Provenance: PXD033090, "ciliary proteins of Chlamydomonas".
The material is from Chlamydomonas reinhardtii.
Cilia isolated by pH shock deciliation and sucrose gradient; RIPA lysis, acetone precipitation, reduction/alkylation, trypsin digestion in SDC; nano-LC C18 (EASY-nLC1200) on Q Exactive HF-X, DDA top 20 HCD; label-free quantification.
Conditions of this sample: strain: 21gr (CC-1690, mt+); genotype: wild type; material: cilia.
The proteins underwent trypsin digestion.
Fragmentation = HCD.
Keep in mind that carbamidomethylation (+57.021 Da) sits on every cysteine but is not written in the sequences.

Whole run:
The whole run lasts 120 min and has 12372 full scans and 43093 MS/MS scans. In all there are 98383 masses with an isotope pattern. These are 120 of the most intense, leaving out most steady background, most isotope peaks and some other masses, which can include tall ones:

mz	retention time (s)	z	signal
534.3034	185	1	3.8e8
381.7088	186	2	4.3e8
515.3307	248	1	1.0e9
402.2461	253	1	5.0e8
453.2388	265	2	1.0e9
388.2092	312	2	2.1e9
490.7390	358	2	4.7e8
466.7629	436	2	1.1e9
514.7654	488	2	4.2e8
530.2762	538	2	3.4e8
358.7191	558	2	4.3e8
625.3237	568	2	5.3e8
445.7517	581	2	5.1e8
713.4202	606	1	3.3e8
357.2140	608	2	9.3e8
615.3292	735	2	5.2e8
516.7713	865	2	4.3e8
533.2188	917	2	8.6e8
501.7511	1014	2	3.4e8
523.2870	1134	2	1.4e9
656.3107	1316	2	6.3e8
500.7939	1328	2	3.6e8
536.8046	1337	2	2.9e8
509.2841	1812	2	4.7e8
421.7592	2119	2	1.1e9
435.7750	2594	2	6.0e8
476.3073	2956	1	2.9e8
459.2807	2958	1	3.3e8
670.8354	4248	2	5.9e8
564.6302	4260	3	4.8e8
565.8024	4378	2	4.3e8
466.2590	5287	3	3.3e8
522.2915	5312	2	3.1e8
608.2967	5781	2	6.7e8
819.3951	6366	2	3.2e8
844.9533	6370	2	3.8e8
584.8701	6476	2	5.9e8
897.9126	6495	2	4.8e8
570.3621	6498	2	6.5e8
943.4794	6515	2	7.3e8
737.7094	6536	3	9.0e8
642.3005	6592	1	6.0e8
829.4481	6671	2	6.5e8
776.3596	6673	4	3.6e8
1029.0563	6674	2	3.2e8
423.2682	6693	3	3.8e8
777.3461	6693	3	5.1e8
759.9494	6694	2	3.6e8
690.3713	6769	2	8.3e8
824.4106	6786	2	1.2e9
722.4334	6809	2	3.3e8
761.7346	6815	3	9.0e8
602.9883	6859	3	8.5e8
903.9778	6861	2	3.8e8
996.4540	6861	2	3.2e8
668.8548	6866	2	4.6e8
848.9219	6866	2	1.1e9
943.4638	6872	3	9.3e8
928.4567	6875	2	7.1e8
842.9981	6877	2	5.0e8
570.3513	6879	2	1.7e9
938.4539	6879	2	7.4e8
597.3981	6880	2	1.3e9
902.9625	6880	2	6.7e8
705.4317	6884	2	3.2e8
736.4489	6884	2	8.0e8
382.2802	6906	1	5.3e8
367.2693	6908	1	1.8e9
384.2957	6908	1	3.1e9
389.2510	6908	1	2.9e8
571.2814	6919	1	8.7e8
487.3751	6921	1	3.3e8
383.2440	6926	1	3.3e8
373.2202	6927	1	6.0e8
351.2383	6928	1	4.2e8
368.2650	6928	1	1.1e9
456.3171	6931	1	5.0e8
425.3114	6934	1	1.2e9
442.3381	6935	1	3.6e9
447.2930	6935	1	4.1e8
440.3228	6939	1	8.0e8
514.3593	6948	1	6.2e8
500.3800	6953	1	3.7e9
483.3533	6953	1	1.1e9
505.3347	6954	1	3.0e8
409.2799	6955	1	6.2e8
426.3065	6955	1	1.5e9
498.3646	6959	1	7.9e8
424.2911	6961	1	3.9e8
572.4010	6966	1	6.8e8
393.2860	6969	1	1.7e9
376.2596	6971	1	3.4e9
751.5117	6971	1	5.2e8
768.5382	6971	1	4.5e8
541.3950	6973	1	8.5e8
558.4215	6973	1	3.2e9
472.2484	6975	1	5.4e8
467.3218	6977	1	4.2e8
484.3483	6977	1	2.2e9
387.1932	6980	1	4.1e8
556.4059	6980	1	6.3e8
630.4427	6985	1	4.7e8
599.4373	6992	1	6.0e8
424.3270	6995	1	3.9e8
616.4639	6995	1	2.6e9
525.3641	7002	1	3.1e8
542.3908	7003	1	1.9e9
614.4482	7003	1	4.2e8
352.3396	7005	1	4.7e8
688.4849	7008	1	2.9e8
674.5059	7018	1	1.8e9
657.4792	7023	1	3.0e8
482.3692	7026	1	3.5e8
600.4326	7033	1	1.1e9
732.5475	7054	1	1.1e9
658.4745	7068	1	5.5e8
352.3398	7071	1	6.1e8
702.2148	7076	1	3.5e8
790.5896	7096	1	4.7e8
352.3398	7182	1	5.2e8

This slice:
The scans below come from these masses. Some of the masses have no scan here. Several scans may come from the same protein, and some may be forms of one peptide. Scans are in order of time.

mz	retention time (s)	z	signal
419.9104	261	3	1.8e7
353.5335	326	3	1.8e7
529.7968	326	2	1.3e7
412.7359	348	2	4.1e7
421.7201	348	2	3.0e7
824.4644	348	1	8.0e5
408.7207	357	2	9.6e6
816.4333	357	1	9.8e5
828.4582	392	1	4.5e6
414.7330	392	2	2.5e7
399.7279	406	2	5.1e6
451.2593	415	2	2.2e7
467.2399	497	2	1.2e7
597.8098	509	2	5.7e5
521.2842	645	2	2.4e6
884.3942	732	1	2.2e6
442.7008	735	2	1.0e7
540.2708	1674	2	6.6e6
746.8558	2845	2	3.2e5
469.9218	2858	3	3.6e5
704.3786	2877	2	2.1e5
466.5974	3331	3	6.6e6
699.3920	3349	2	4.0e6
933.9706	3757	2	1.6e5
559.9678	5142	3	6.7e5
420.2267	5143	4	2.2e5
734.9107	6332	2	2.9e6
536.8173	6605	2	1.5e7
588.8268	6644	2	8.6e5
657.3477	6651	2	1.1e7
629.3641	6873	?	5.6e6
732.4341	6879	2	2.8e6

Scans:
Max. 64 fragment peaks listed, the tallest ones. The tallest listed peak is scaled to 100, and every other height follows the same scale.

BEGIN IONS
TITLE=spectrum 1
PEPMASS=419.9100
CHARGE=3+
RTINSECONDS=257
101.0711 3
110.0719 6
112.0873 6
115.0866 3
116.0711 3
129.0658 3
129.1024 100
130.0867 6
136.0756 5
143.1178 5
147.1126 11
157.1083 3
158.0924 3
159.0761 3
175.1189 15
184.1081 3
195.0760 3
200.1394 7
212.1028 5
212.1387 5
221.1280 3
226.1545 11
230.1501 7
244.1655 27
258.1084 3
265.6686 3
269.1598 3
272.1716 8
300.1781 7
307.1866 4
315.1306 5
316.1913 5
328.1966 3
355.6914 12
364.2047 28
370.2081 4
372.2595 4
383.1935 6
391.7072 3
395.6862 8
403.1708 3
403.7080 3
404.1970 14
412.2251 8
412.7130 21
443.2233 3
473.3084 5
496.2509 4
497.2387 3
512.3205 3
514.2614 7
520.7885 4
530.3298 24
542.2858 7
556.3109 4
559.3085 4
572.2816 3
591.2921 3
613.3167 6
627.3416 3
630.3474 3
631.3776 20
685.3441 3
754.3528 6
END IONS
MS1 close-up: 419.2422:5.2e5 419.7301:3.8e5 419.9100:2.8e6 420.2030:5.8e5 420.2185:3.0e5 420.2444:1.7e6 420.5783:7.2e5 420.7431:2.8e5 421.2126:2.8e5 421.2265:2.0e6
Assignments: {"147.11": "y1 +K", "244.17": "y2 +P", "372.26": "y3 +K", "473.31": "y4 +T", "530.33": "y5 +G", "265.67": "y5^2+", "631.38": "y6 +T", "316.19": "y6^2+", "200.14": "b2 +AK", "328.20": "b3 +Q", "514.26": "b5 +EG", "627.34": "b6 +L", "556.31": "b11^2+", "129.10": "y1-18", "130.09": "y1-17", "226.15": "y2-18", "512.32": "y5-18", "307.19": "y6-18^2+", "520.79": "y10-18^2+", "496.25": "b5-18", "497.24": "b5-17", "355.69": "b7-18^2+", "315.13": "int. QEG", "443.22": "int. KQEG", "101.07": "immonium Q"}
Match: AKQEGLTGTKPK
Certainty: 99%
Could also be: none close

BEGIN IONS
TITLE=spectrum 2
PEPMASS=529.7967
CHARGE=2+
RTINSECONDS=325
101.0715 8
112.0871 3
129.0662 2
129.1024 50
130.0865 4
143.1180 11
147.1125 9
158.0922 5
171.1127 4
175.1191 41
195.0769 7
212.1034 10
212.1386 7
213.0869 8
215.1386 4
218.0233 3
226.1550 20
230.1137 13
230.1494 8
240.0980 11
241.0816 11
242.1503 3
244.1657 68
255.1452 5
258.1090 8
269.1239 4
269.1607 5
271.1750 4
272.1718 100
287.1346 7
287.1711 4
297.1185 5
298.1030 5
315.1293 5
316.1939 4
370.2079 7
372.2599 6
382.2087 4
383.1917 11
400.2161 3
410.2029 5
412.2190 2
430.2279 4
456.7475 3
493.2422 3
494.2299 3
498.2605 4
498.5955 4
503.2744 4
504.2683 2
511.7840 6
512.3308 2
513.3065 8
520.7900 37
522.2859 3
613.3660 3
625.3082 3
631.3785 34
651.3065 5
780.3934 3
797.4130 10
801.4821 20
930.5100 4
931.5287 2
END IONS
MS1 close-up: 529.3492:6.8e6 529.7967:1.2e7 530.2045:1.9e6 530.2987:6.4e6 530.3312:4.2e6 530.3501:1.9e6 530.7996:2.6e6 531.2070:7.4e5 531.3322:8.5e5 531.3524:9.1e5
Against scan 1, this peptide measures about 199.13 Da lighter. The peaks in common include scan 1's y1, y2, y3, y6 and y6^2+. Shifted by that mass, divided by the ion's charge: that scan's b5 to 315.13 (b3 here), b11^2+ to 456.75 (b9^2+ here).
Assignments: {"147.11": "y1 +K", "244.17": "y2 +P", "372.26": "y3 +K", "631.38": "y6 +TGT", "316.19": "y6^2+", "801.48": "y8 +GL", "258.11": "b2 +QE", "315.13": "b3 +G", "456.75": "b9^2+", "129.10": "y1-18", "130.09": "y1-17", "226.16": "y2-18", "513.31": "y5-17", "613.37": "y6-18", "240.10": "b2-18", "241.08": "b2-17", "297.12": "b3-18", "298.10": "b3-17", "410.20": "b4-18", "797.41": "b8-18", "101.07": "a1", "230.11": "a2", "287.13": "a3", "520.79": "prec-18^2+", "143.12": "int. GL-28", "171.11": "int. GL", "212.14": "int. TK-18", "215.14": "int. LT", "230.15": "int. TK", "269.16": "int. GTK-18", "287.17": "int. GTK"}
Match: QEGLTGTKPK
Certainty: 99%
Could also be: none close

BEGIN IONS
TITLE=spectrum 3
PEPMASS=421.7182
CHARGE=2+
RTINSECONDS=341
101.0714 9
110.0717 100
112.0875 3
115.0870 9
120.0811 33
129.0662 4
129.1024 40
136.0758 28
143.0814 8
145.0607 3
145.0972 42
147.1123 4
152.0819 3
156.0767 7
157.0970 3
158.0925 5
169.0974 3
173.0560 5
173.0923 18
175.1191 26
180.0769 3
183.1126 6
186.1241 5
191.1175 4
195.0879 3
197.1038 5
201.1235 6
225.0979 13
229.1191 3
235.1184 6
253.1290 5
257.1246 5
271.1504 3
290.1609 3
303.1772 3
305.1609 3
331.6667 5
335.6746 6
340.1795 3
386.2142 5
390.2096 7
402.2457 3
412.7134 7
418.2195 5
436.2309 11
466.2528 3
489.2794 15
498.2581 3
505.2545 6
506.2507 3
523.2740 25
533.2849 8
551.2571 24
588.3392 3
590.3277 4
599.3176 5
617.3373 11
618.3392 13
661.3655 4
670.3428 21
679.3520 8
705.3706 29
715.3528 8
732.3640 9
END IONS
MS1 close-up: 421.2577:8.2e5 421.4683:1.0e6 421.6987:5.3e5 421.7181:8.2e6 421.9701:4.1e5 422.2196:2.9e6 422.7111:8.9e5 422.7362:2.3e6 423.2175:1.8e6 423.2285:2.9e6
Assignments: {"175.12": "y1 +R", "505.25": "y4 +MQA", "253.13": "y4^2+", "618.34": "y5 +L", "705.37": "y6 +S", "225.10": "b2 +HS", "158.09": "y1-17", "197.10": "a2", "412.71": "prec-18^2+", "101.07": "immonium Q", "110.07": "immonium H", "112.09": "immonium R-17"}
Match: HSLMQAR
Certainty: 99%
Could also be: none close

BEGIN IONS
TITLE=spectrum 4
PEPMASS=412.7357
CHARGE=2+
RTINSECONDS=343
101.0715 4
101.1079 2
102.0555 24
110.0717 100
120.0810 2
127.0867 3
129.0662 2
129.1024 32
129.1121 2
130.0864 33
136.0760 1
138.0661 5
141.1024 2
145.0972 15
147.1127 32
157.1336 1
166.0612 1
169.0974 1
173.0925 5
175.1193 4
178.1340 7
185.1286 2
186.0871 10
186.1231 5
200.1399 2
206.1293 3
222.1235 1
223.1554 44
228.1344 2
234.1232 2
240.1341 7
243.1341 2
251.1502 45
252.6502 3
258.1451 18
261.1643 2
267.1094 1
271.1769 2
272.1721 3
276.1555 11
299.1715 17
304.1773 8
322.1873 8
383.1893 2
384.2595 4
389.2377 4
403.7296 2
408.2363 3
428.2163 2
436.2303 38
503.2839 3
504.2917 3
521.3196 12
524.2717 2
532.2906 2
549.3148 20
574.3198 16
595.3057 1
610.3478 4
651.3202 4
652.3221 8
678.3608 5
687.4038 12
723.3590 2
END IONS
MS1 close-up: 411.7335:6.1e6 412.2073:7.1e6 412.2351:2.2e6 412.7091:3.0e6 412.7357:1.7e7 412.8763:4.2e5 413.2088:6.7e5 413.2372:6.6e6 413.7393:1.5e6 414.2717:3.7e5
Assignments: {"147.11": "y1 +K", "276.16": "y2 +E", "389.24": "y3 +I", "503.28": "y4 +N", "574.32": "y5 +A", "687.40": "y6 +L", "251.15": "b2 +HL", "322.19": "b3 +A", "436.23": "b4 +N", "549.31": "b5 +I", "678.36": "b6 +E", "129.10": "y1-18", "130.09": "y1-17", "258.15": "y2-18", "304.18": "b3-18", "532.29": "b5-17", "223.16": "a2", "408.24": "a4", "521.32": "a5", "403.73": "prec-18^2+", "157.13": "int. LA-28", "185.13": "int. LA", "186.09": "int. AN", "200.14": "int. NI-28", "228.13": "int. NI", "243.13": "int. IE", "299.17": "int. LAN", "428.22": "int. ANIE", "101.11": "immonium K", "102.06": "immonium E", "110.07": "immonium H"}
Match: HLANIEK
Certainty: 99%
Could also be: none close

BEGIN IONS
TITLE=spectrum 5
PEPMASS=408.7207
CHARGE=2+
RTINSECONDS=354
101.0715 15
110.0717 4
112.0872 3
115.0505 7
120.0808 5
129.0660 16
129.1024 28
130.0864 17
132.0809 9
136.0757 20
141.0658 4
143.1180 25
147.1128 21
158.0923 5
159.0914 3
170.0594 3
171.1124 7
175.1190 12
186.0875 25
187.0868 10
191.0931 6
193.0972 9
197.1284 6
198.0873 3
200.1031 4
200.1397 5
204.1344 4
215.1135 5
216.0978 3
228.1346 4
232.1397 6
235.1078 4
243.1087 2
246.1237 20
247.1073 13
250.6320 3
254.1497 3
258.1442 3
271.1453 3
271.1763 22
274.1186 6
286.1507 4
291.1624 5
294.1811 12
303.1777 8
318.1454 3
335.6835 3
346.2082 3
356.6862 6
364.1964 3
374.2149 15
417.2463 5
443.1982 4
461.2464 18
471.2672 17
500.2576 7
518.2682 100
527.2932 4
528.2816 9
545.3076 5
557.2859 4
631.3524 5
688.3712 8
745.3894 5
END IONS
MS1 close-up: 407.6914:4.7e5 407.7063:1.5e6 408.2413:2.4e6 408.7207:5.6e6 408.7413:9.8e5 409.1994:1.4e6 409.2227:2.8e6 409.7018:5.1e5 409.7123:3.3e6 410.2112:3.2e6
Assignments: {"175.12": "y1 +R", "232.14": "y2 +G", "303.18": "y3 +A", "374.21": "y4 +A", "461.25": "y5 +S", "518.27": "y6 +G", "631.35": "y7 +L", "688.37": "y8 +G", "186.09": "b2 +QG", "215.11": "y2-17", "286.15": "y3-17", "500.26": "y6-18", "250.63": "y6-18^2+", "335.68": "y8-18^2+", "101.07": "a1", "158.09": "a2", "271.18": "a3", "129.07": "int. AG", "143.12": "int. GL-28", "171.11": "int. GL", "198.09": "int. GSA-18", "200.10": "int. AAG", "216.10": "int. GSA", "228.13": "int. GLG", "258.14": "int. LGS", "112.09": "immonium R-17"}
Match: QGLGSAAGR
Certainty: 99%
Could also be: none close

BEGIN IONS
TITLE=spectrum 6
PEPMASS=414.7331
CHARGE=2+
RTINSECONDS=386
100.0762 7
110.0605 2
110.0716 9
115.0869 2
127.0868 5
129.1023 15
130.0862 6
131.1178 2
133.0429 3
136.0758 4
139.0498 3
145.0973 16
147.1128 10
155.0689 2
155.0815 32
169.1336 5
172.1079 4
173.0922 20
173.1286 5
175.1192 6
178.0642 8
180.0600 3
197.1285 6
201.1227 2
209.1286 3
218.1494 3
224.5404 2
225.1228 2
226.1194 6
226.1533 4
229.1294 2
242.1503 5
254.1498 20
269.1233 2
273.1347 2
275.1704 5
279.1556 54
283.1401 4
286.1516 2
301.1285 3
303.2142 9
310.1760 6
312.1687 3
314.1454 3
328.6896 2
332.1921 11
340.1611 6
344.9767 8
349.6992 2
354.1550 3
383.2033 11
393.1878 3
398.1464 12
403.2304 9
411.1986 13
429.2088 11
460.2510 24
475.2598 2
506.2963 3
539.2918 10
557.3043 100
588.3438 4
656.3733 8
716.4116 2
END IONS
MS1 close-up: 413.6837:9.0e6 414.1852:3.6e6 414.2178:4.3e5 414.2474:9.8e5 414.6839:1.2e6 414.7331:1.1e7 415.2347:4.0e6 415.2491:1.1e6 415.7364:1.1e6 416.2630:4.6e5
Assignments: {"147.11": "y1 +K", "218.15": "y2 +A", "275.17": "y3 +G", "332.19": "y4 +G", "403.23": "y5 +A", "460.25": "y6 +G", "557.30": "y7 +P", "279.16": "y7^2+", "656.37": "y8 +V", "328.69": "y8^2+", "173.09": "b2 +AT", "129.10": "y1-18", "130.09": "y1-17", "201.12": "y2-17", "155.08": "b2-18", "254.15": "b3-18", "145.10": "a2", "169.13": "int. VP-28", "197.13": "int. VP", "226.12": "int. PGA", "283.14": "int. PGAG", "340.16": "int. PGAGG", "411.20": "int. PGAGGA"}
Match: ATVPGAGGAK
Certainty: 99%
Could also be: none close

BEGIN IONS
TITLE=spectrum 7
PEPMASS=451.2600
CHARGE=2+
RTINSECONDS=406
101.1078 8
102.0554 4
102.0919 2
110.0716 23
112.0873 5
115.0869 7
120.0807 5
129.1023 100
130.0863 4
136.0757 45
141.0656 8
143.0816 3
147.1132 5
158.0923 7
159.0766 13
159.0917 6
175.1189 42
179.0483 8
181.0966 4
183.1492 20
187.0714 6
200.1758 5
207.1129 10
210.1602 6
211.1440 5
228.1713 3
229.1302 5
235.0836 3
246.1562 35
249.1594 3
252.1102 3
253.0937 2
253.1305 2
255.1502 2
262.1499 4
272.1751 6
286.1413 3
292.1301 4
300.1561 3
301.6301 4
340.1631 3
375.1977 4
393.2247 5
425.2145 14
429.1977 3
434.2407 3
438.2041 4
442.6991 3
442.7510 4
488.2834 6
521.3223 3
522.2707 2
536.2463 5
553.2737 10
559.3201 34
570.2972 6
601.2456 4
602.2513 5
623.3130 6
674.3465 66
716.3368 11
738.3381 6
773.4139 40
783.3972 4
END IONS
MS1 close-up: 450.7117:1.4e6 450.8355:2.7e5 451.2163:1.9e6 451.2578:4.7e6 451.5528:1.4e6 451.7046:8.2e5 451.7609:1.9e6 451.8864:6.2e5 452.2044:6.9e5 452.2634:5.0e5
Assignments: {"175.12": "y1 +R", "246.16": "y2 +A", "375.20": "y3 +E", "488.28": "y4 +L", "559.32": "y5 +A", "674.35": "y6 +D", "773.41": "y7 +V", "228.17": "b2 +KV", "158.09": "y1-17", "229.13": "y2-17", "210.16": "b2-18", "211.14": "b2-17", "101.11": "a1", "200.18": "a2", "286.14": "int. VDA", "300.16": "int. DAL", "429.20": "int. DALE", "102.06": "immonium E", "112.09": "immonium R-17"}
Match: KVDALEAR
Certainty: 99%
Could also be: none close
Probable second peptide in the scan: KAYNHDTEAFR [z=3] - y3 393.22, y4 522.27, y5 623.31, y6 738.34

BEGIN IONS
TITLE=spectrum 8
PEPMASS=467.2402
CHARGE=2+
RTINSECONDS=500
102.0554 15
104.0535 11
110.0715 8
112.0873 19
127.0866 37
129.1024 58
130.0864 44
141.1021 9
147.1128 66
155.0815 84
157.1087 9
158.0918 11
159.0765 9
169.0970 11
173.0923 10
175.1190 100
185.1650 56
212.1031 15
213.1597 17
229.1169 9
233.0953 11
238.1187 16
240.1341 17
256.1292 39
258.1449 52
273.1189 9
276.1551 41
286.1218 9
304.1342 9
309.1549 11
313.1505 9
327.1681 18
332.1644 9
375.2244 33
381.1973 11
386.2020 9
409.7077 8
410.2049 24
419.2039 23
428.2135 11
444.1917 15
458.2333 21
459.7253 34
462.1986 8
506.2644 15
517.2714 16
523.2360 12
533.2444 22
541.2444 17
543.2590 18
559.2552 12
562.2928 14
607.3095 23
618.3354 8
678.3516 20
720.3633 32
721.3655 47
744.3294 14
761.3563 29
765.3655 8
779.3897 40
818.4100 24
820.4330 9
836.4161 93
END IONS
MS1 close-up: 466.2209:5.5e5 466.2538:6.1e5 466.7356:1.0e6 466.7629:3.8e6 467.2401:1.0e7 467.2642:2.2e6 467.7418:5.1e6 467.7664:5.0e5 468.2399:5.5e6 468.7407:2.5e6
Assignments: {"147.11": "y1 +K", "276.16": "y2 +E", "375.22": "y3 +V", "506.26": "y4 +M", "607.31": "y5 +T", "678.35": "y6 +A", "779.39": "y7 +T", "836.42": "y8 +G", "155.08": "b2 +PG", "256.13": "b3 +T", "327.17": "b4 +A", "428.21": "b5 +T", "559.26": "b6 +M", "129.10": "y1-18", "130.09": "y1-17", "258.14": "y2-18", "381.20": "y7-18^2+", "818.41": "y8-18", "409.71": "y8-18^2+", "238.12": "b3-18", "309.15": "b4-18", "410.20": "b5-18", "541.24": "b6-18", "127.09": "a2", "458.23": "prec-18^2+", "159.08": "int. GT", "173.09": "int. TA", "229.12": "int. VE", "233.10": "int. TM", "286.12": "int. ATM-18", "304.13": "int. ATM", "332.16": "int. TMV", "102.06": "immonium E", "104.05": "immonium M"}
Match: PGTATMVEK
Certainty: 99%
Could also be: none close

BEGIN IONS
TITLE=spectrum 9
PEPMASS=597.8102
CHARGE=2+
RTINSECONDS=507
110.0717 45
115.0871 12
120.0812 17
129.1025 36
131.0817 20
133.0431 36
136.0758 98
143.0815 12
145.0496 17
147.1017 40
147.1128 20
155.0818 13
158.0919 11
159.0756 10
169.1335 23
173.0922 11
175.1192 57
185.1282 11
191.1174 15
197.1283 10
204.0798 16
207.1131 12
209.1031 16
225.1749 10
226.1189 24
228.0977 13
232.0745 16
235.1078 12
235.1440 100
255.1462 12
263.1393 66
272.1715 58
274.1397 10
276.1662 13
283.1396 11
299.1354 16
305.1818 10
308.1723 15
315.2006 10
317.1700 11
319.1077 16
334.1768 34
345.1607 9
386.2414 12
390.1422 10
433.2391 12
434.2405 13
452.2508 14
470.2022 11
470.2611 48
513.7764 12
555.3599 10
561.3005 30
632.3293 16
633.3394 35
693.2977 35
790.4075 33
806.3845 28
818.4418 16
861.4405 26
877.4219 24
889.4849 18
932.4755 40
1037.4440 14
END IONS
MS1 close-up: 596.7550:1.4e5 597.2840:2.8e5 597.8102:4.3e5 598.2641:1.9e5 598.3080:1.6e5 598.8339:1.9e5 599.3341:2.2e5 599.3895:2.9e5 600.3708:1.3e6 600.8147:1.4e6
Assignments: {"147.11": "y1 +K", "305.18": "y3 +SA", "433.24": "y5 +GA", "561.30": "y7 +GA", "632.33": "y8 +A", "790.41": "y10 +GT", "861.44": "y11 +A", "932.48": "y12 +A", "263.14": "b2 +VY", "334.18": "b3 +A", "129.10": "y1-18", "235.14": "a2", "136.08": "immonium Y"}
Match: VYAAGTAGAGASAK
Certainty: 99%
Could also be: none close

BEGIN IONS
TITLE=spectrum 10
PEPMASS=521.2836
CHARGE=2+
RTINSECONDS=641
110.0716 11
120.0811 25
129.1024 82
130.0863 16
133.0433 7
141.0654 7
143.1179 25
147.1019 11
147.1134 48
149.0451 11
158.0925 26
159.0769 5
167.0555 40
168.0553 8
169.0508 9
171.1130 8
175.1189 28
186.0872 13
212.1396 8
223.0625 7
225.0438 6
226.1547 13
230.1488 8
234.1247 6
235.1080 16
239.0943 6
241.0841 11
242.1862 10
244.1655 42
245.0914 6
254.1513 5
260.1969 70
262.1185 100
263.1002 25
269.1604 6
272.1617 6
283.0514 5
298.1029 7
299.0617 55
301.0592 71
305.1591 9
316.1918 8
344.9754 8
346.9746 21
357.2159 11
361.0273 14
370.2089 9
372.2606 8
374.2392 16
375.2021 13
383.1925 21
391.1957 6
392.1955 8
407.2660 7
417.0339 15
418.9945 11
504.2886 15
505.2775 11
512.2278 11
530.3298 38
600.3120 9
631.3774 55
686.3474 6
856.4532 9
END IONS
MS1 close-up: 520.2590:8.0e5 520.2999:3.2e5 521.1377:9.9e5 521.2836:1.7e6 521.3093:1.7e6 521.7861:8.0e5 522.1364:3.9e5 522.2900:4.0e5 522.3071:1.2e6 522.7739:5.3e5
Against scan 2, this peptide measures about 17.03 Da lighter. Shared peaks include that scan's y1, y2, y3, y6 and y6^2+. Shifted by that mass: scan 2's b2 to 241.08, b3 to 298.10.
Assignments: {"147.11": "y1 +K", "244.17": "y2 +P", "372.26": "y3 +K", "530.33": "y5 +GT", "631.38": "y6 +T", "316.19": "y6^2+", "241.08": "b2 +[Gln->pyro-Glu]-QE", "298.10": "b3 +G", "129.10": "y1-18", "130.09": "y1-17", "226.15": "y2-18", "254.15": "int. GLT-18", "272.16": "int. GLT"}
Match: [Gln->pyro-Glu]-QEGLTGTKPK
Certainty: 99%
Could also be: none close

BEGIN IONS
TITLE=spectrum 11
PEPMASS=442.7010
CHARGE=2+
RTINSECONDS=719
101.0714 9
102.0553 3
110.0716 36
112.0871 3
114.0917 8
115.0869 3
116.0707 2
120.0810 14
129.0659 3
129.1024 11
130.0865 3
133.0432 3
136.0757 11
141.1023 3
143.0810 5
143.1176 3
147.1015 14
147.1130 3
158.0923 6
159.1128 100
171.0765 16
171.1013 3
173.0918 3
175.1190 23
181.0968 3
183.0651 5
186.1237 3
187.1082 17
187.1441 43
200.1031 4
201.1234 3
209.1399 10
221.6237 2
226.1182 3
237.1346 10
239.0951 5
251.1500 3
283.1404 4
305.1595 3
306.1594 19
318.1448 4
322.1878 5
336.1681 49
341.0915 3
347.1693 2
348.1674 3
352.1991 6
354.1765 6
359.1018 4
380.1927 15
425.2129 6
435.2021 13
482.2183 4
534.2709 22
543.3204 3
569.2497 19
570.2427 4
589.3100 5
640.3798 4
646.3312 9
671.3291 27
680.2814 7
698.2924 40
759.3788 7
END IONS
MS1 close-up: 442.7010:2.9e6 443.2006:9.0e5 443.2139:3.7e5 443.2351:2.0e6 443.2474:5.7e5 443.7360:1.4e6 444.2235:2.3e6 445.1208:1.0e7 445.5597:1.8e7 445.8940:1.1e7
Assignments: {"175.12": "y1 +R", "322.19": "y2 +F", "482.22": "y3 +C", "569.25": "y4 +S", "698.29": "y5 +E", "187.11": "b2 +SV", "158.09": "y1-17", "305.16": "y2-17", "680.28": "y5-18", "159.11": "a2", "102.06": "immonium E", "112.09": "immonium R-17", "120.08": "immonium F", "133.04": "immonium C(cam)"}
Match: SVESCFR
Certainty: 99%
Could also be: none close

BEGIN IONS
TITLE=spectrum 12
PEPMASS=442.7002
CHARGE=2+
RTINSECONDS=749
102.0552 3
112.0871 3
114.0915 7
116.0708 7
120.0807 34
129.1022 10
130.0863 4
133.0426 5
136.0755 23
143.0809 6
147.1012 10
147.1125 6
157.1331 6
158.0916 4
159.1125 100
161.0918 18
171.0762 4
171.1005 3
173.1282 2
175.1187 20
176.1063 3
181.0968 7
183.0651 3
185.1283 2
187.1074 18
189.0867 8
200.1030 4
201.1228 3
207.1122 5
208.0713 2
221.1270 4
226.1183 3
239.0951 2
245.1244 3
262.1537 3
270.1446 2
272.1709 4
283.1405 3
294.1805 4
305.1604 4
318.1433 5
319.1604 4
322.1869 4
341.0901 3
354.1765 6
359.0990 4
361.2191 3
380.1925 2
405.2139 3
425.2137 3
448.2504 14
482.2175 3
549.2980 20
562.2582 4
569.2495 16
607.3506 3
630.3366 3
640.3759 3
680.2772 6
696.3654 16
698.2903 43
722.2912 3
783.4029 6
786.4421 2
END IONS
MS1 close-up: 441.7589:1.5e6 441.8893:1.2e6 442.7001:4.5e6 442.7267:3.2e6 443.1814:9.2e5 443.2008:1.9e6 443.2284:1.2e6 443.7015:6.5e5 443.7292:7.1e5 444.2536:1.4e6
Same precursor as scan 11. The peaks in common include that scan's b2, y1, y2, y3, y4 and y5.
Assignments: {"175.12": "y1 +R", "322.19": "y2 +F", "482.22": "y3 +C", "569.25": "y4 +S", "698.29": "y5 +E", "187.11": "b2 +SV", "158.09": "y1-17", "305.16": "y2-17", "680.28": "y5-18", "159.11": "a2", "102.06": "immonium E", "112.09": "immonium R-17", "120.08": "immonium F", "133.04": "immonium C(cam)"}
Match: SVESCFR
Certainty: 99%
Could also be: none close

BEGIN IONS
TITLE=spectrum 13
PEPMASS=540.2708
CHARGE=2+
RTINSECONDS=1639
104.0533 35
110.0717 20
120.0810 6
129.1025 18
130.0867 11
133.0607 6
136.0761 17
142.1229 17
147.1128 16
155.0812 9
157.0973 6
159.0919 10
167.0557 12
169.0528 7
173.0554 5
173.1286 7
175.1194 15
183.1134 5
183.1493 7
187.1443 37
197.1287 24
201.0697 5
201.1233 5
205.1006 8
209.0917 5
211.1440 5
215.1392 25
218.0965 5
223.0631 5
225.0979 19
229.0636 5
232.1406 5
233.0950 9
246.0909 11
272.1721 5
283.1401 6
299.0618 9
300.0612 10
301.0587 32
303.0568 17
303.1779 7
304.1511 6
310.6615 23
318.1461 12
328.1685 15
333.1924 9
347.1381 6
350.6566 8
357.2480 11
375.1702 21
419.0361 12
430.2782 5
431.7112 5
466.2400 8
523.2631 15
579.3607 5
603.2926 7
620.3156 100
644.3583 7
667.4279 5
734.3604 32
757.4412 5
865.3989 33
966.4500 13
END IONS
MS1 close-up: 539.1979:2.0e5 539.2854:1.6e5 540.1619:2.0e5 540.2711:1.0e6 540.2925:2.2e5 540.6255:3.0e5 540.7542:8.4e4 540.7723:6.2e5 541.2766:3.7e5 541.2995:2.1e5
Assignments: none
Match: no reliable match

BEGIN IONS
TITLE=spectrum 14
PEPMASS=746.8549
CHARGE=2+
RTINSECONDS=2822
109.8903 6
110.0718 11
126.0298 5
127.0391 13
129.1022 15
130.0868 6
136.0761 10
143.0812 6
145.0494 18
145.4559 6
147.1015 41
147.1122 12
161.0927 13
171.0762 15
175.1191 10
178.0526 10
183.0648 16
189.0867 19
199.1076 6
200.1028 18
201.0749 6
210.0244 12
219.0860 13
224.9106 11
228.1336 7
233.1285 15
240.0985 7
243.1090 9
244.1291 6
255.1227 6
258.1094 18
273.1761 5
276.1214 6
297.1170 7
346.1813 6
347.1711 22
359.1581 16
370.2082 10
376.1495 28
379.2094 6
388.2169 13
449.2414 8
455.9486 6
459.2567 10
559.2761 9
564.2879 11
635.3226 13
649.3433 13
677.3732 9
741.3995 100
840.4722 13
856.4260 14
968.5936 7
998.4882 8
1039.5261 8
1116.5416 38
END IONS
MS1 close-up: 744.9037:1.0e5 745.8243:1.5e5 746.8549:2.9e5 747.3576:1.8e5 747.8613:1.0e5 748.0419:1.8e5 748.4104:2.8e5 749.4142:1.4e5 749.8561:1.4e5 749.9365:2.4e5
Assignments: {"175.12": "y1 +R", "346.18": "y3 +GN", "741.40": "y7", "856.43": "y8 +D", "1116.54": "y10 +PY", "189.09": "b2 +TS", "276.12": "b3 +S", "171.08": "b2-18", "258.11": "b3-18", "359.16": "b4-18", "161.09": "a2", "376.15": "int. PYD", "136.08": "immonium Y"}
Match: TSSTPYDPANLGNR
Certainty: 95%
Could also be: none close

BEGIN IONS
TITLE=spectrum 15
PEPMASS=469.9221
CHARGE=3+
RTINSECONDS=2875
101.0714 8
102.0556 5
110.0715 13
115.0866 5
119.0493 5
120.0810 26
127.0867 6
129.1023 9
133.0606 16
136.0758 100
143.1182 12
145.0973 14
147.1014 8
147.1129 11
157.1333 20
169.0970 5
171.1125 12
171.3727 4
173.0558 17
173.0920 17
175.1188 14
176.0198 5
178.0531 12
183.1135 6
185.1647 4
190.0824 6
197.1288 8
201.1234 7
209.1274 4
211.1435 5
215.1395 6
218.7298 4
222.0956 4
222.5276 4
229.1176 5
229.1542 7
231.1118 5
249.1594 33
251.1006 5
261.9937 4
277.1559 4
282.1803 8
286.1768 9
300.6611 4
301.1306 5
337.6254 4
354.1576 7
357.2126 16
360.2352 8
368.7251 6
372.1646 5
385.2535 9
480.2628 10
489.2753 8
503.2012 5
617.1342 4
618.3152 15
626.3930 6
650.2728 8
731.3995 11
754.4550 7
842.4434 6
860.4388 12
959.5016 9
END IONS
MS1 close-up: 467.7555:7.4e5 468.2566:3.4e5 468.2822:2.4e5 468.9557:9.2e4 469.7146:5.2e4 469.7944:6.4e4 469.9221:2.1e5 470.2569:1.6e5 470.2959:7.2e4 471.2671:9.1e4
Assignments: {"147.11": "y1 +K", "360.24": "y3 +GR", "489.28": "y4 +E", "618.32": "y5 +E", "731.40": "y6 +I", "860.44": "y7 +E", "959.50": "y8 +V", "480.26": "y8^2+", "277.16": "b2 +YL", "129.10": "y1-18", "300.66": "y5-18^2+", "842.44": "y7-18", "249.16": "a2", "286.18": "int. LTA", "102.06": "immonium E", "136.08": "immonium Y"}
Match: YLTAVEIEEGRK
Certainty: 99%
Could also be: none close

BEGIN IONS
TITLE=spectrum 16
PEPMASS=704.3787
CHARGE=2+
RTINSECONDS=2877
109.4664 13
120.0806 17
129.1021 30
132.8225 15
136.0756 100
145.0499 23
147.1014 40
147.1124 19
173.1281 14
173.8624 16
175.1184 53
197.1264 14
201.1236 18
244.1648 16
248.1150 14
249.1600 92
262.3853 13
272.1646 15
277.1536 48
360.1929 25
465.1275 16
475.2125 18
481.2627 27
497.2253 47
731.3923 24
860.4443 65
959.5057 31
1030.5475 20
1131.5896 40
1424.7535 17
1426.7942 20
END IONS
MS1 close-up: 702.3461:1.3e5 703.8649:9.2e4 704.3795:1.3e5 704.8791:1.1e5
The same neutral mass as scan 15, at another charge and at about the same time. Shared peaks include scan 15's b2, y1, y6, y7 and y8.
Assignments: {"147.11": "y1 +K", "731.39": "y6", "860.44": "y7 +E", "959.51": "y8 +V", "1030.55": "y9 +A", "1131.59": "y10 +T", "277.15": "b2 +YL", "129.10": "y1-18", "360.19": "b3-18", "249.16": "a2", "136.08": "immonium Y"}
Match: YLTAVEIEEGRK
Certainty: 99%
Could also be: none close

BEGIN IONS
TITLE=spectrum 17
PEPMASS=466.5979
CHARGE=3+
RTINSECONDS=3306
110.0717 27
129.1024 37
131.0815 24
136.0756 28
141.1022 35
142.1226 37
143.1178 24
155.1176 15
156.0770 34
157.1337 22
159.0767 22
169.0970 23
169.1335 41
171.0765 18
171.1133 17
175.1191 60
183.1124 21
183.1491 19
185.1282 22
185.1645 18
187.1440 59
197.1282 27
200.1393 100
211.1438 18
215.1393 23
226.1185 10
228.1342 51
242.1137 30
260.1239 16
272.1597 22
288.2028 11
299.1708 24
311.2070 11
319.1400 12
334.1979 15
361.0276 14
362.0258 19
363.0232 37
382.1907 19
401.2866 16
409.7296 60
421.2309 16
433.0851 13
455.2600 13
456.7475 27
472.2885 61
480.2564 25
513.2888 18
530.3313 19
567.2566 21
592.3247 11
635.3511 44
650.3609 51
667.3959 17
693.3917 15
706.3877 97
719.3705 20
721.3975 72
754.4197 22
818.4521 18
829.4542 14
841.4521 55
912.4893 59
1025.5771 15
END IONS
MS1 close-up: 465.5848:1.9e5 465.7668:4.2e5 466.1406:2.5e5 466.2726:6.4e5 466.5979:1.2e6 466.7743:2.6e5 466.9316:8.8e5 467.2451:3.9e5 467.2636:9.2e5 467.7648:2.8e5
Assignments: {"175.12": "y1 +R", "288.20": "y2 +L", "401.29": "y3 +I", "530.33": "y4 +E", "334.20": "y5^2+ +H", "754.42": "y6 +S", "841.45": "y7 +S", "421.23": "y7^2+", "912.49": "y8 +A", "456.75": "y8^2+", "1025.58": "y9 +L", "513.29": "y9^2+", "592.32": "y11^2+ +SA", "215.14": "b2 +IT", "650.36": "y5-17", "197.13": "b2-18", "187.14": "a2", "242.11": "int. TSA-18", "260.12": "int. TSA", "272.16": "int. SAL", "110.07": "immonium H"}
Match: ITSALASSHEILR
Certainty: 99%
Could also be: none close

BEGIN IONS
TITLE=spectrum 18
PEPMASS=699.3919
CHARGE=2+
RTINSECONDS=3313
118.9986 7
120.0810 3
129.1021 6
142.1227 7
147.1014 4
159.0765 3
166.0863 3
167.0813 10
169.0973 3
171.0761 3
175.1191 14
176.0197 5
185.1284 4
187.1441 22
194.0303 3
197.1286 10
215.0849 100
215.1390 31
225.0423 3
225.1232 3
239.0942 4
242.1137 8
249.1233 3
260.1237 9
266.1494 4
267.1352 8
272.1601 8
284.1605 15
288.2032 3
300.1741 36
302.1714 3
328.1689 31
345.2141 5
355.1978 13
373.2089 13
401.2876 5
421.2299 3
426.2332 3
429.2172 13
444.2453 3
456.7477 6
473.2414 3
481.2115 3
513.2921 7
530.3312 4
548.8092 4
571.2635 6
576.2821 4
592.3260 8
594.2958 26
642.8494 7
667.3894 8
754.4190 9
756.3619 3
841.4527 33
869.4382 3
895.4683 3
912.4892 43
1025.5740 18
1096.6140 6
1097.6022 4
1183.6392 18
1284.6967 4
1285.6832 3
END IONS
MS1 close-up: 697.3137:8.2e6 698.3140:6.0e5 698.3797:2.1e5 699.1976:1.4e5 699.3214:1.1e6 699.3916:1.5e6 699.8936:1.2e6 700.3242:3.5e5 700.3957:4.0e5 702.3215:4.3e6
The same neutral mass as scan 17, in a different charge state and at about the same time. The peaks in common include scan 17's y6, y7, y7^2+, y8, y8^2+, y9, y9^2+ and y11^2+.
Assignments: {"175.12": "y1 +R", "288.20": "y2 +L", "401.29": "y3 +I", "530.33": "y4 +E", "667.39": "y5 +H", "754.42": "y6 +S", "841.45": "y7 +S", "421.23": "y7^2+", "912.49": "y8 +A", "456.75": "y8^2+", "1025.57": "y9 +L", "513.29": "y9^2+", "1096.61": "y10 +A", "548.81": "y10^2+", "1183.64": "y11 +S", "592.33": "y11^2+", "1284.70": "y12 +T", "642.85": "y12^2+", "215.14": "b2 +IT", "302.17": "b3 +S", "373.21": "b4 +A", "895.47": "y8-17", "197.13": "b2-18", "284.16": "b3-18", "355.20": "b4-18", "187.14": "a2", "345.21": "a4", "159.08": "int. SA", "185.13": "int. AL", "242.11": "int. TSA-18", "260.12": "int. TSA", "272.16": "int. SAL"}
Match: ITSALASSHEILR
Certainty: 99%
Could also be: none close

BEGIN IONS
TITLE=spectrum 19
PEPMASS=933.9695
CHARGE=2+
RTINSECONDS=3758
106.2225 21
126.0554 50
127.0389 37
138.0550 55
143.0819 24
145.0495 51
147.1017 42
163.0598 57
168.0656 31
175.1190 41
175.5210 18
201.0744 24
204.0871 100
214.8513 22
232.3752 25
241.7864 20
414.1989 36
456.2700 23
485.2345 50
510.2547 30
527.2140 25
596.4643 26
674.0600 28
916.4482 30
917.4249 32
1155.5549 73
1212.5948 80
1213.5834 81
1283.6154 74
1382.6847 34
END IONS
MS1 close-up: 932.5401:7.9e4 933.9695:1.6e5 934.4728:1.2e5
Assignments: {"175.12": "y1 +R", "916.45": "y10", "1155.55": "y13 +PAA", "1212.59": "y14 +G", "1283.62": "y15 +A", "1382.68": "y16 +V", "143.08": "b2 +AA", "414.20": "b5 +EAA", "485.23": "b6 +A"}
Match: AAEAAAVAGPAAGAGEVAAGER
Certainty: 90%
Could also be: none close

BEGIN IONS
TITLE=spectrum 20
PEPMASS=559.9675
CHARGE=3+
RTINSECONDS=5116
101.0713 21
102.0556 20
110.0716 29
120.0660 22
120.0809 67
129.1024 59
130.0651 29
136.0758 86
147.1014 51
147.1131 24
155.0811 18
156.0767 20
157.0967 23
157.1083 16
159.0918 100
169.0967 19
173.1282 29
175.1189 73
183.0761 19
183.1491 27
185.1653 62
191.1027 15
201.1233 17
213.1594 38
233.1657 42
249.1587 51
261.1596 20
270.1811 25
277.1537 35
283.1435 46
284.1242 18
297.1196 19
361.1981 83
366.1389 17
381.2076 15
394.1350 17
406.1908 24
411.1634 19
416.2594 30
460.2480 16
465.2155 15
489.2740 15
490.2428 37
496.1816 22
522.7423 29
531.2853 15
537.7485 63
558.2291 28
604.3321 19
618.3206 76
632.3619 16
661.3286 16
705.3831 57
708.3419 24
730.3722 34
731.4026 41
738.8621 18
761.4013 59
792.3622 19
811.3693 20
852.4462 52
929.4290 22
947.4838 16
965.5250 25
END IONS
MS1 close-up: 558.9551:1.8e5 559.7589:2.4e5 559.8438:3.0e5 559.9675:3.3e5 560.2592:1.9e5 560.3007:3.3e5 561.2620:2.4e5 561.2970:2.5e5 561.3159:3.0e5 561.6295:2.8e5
Assignments: {"175.12": "y1 +R", "416.26": "y3 +LQ", "531.29": "y4 +D", "618.32": "y5 +S", "731.40": "y6 +L", "632.36": "b6", "761.40": "b7 +E", "381.21": "b7^2+", "947.48": "b8 +W", "157.11": "y1-18", "101.07": "immonium Q", "102.06": "immonium E", "110.07": "immonium H", "159.09": "immonium W"}
Match: AHRPAVEWLSDLQR
Certainty: 99%
Could also be: none close

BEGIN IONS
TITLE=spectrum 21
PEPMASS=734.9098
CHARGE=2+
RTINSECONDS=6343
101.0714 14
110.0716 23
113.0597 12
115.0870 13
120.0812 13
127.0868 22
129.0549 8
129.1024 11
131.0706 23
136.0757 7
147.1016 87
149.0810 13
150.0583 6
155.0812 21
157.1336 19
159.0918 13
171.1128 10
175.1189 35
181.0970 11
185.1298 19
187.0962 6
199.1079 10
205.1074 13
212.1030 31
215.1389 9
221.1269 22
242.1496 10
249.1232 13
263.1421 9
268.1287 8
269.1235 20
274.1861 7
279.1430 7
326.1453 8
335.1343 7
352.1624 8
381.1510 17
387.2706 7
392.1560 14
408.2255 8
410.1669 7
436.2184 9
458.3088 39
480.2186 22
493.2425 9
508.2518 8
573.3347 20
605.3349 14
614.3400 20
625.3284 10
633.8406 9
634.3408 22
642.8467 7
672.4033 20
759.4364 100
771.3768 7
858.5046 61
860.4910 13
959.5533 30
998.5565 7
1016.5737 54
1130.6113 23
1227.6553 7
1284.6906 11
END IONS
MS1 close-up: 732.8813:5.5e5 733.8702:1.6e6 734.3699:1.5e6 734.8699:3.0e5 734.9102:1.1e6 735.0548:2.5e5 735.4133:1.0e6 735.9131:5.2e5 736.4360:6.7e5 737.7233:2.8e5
Assignments: {"175.12": "y1 +R", "274.19": "y2 +V", "387.27": "y3 +L", "458.31": "y4 +A", "573.33": "y5 +D", "672.40": "y6 +V", "759.44": "y7 +S", "858.50": "y8 +V", "959.55": "y9 +T", "1016.57": "y10 +G", "1130.61": "y11 +N", "614.34": "y12^2+ +P", "1284.69": "y13 +G", "642.85": "y13^2+", "185.13": "b2 +LA", "242.15": "b3 +G", "998.56": "y10-18", "605.33": "y12-18^2+", "633.84": "y13-18^2+", "634.34": "y13-17^2+", "436.22": "b5-17", "493.24": "b6-17", "157.13": "a2", "127.09": "int. GP-28", "155.08": "int. GP", "212.10": "int. PN", "269.12": "int. GPN", "326.15": "int. GPNG"}
Match: LAGPNGTVSVDALVR
Certainty: 99%
Could also be: none close

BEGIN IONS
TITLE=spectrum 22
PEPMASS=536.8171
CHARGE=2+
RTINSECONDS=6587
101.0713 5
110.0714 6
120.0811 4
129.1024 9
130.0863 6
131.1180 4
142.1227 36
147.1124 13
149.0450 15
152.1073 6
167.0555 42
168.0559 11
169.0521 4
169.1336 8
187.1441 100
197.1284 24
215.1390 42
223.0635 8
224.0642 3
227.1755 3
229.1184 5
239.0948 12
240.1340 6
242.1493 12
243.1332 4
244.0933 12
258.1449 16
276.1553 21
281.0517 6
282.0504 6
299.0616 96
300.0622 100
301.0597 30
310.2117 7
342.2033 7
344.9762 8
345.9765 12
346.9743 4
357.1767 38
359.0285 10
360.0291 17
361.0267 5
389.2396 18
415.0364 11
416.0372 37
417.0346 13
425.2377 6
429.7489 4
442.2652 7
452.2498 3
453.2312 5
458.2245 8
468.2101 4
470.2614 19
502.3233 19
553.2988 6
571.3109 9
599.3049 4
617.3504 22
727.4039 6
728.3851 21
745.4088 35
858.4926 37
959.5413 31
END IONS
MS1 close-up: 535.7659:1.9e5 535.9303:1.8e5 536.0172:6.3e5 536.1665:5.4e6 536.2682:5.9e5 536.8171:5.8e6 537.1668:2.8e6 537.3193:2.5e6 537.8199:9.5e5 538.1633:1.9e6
Assignments: {"147.11": "y1 +K", "276.16": "y2 +E", "389.24": "y3 +I", "502.32": "y4 +L", "617.35": "y5 +D", "745.41": "y6 +Q", "858.49": "y7 +I", "429.75": "y7^2+", "959.54": "y8 +T", "215.14": "b2 +IT", "571.31": "b5 +IQD", "129.10": "y1-18", "130.09": "y1-17", "258.14": "y2-18", "727.40": "y6-18", "728.39": "y6-17", "197.13": "b2-18", "310.21": "b3-18", "553.30": "b5-18", "187.14": "a2", "342.20": "int. DLI", "357.18": "int. IQD", "458.22": "int. TIQD", "470.26": "int. IQDL", "101.07": "immonium Q"}
Match: ITIQDLIEK
Certainty: 99%
Could also be: none close

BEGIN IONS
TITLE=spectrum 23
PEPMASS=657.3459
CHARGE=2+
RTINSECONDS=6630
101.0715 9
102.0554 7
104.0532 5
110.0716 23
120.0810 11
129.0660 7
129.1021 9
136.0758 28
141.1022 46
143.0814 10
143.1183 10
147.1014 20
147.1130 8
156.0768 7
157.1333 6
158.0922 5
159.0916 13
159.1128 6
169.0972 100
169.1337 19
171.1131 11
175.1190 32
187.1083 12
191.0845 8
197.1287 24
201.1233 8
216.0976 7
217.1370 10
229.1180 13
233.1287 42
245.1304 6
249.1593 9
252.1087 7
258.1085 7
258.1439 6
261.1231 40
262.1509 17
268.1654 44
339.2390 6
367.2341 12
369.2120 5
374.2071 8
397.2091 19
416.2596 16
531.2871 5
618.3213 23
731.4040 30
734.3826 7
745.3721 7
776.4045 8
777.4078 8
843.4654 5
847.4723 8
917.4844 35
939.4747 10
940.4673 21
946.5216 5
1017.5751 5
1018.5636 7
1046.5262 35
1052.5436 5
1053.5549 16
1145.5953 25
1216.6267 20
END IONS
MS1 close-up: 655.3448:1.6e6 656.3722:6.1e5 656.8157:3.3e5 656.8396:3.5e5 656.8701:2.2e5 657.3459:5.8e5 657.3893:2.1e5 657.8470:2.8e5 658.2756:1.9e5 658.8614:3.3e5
Against scan 20, the neutral mass is about 364.20 Da lighter. Recurring here: scan 20's y1, y3, y4, y5 and y6. Shifted by that mass: that scan's b6 to 268.17 (b3 here).
Assignments: {"175.12": "y1 +R", "416.26": "y3 +LQ", "531.29": "y4 +D", "618.32": "y5 +S", "731.40": "y6 +L", "917.48": "y7 +W", "1046.53": "y8 +E", "1145.60": "y9 +V", "1216.63": "y10 +A", "169.10": "b2 +PA", "268.17": "b3 +V", "397.21": "b4 +E", "158.09": "y1-17", "141.10": "a2", "369.21": "a4", "143.12": "int. AV-28", "171.11": "int. AV", "201.12": "int. LS", "229.12": "int. VE", "101.07": "immonium Q", "102.06": "immonium E", "159.09": "immonium W"}
Match: PAVEWLSDLQR
Certainty: 99%
Could also be: none close

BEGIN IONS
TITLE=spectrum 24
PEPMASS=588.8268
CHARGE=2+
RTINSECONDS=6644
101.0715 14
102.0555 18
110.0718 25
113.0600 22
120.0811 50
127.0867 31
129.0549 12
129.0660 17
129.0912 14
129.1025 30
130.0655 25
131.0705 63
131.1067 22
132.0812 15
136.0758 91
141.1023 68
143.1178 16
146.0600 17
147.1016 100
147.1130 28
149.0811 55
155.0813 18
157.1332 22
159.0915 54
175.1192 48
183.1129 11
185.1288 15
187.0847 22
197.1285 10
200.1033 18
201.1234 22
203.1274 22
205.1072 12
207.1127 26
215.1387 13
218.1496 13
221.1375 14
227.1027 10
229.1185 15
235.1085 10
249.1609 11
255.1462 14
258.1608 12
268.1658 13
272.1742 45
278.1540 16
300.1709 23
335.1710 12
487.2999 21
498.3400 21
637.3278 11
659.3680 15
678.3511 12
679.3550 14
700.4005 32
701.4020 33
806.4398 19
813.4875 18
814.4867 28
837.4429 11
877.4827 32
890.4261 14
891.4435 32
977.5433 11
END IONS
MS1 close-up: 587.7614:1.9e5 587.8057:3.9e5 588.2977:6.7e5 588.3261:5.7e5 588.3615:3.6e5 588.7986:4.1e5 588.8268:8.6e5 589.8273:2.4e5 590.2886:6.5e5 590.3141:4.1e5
Assignments: {"175.12": "y1 +R", "272.17": "y2 +P", "498.34": "y4 +LL", "700.40": "y6 +SD", "813.49": "y7 +L", "129.07": "b2 +AG", "200.10": "b3 +A", "255.15": "y2-17", "101.07": "a2", "136.08": "immonium Y", "701.40": "y6 13C", "814.49": "y7 13C"}
Match: AGAYLSDLLPR with an M+1 precursor
Certainty: 99%
Could also be: none close

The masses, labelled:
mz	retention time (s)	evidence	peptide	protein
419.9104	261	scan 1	AKQEGLTGTKPK	Flagellar associated protein (A0A2K3DX53)
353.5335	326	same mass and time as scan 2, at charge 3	QEGLTGTKPK	Flagellar associated protein (A0A2K3DX53)
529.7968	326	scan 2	QEGLTGTKPK	Flagellar associated protein (A0A2K3DX53)
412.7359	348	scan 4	HLANIEK	Flagellar associated protein (A0A2K3DX53)
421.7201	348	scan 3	HSLMQAR	Flagellar associated protein (A0A2K3DX53)
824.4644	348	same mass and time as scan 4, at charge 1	HLANIEK	Flagellar associated protein (A0A2K3DX53)
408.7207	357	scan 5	QGLGSAAGR	Uncharacterized protein (A0A2K3DTY8)
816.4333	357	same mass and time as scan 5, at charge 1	QGLGSAAGR	Uncharacterized protein (A0A2K3DTY8)
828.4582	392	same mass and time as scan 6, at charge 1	ATVPGAGGAK	Flagellar associated protein (A0A2K3DX53)
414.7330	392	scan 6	ATVPGAGGAK	Flagellar associated protein (A0A2K3DX53)
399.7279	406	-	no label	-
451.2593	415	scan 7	KVDALEAR	Flagellar associated protein (A0A2K3DX53)
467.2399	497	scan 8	PGTATMVEK	Flagellar associated protein (A0A2K3DX53)
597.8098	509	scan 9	VYAAGTAGAGASAK	Uncharacterized protein (A0A2K3DTY8)
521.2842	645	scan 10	[Gln->pyro-Glu]-QEGLTGTKPK	Flagellar associated protein (A0A2K3DX53)
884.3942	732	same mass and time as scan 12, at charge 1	SVESCFR	Flagellar associated protein (A0A2K3DX53)
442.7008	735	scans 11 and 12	SVESCFR	Flagellar associated protein (A0A2K3DX53)
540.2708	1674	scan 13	no label	-
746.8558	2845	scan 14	TSSTPYDPANLGNR	Uncharacterized protein (A0A2K3DTY8)
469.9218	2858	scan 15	YLTAVEIEEGRK	Flagellar associated protein (A0A2K3DX53)
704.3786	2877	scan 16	YLTAVEIEEGRK	Flagellar associated protein (A0A2K3DX53)
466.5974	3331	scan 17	ITSALASSHEILR	Flagellar associated protein (A0A2K3DX53)
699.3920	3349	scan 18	ITSALASSHEILR	Flagellar associated protein (A0A2K3DX53)
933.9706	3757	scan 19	AAEAAAVAGPAAGAGEVAAGER	Uncharacterized protein (A0A2K3DTY8)
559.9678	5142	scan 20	AHRPAVEWLSDLQR	Flagellar associated protein (A0A2K3DX53)
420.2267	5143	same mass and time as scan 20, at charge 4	AHRPAVEWLSDLQR	Flagellar associated protein (A0A2K3DX53)
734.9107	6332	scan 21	LAGPNGTVSVDALVR	Flagellar associated protein (A0A2K3DX53)
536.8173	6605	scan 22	ITIQDLIEK	Flagellar associated protein (A0A2K3DX53)
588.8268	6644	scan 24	AGAYLSDLLPR with an M+1 precursor	Uncharacterized protein (A0A2K3DTY8)
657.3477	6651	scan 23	PAVEWLSDLQR	Flagellar associated protein (A0A2K3DX53)
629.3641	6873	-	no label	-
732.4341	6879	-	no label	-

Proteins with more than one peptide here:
- Scans 1, 2, 3, 4, 6, 7, 8, 10, 11, 12, 15, 16, 17, 18, 20, 21, 22 and 23: 14 peptides of Flagellar associated protein (CHLRE_03g171900v5, A0A2K3DX53). These scans cover residues 9-43, 61-67, 130-139, 148-156, 192-199, 320-326, 334-346, 392-403, 479-485 and 515-529 of its 535 residues.
- Scans 5, 9, 14, 19 and 24: 5 peptides of Uncharacterized protein (CHLRE_04g212550v5, A0A2K3DTY8). These scans cover residues 205-213, 384-397, 577-587, 624-645 and 768-781 of its 783 residues.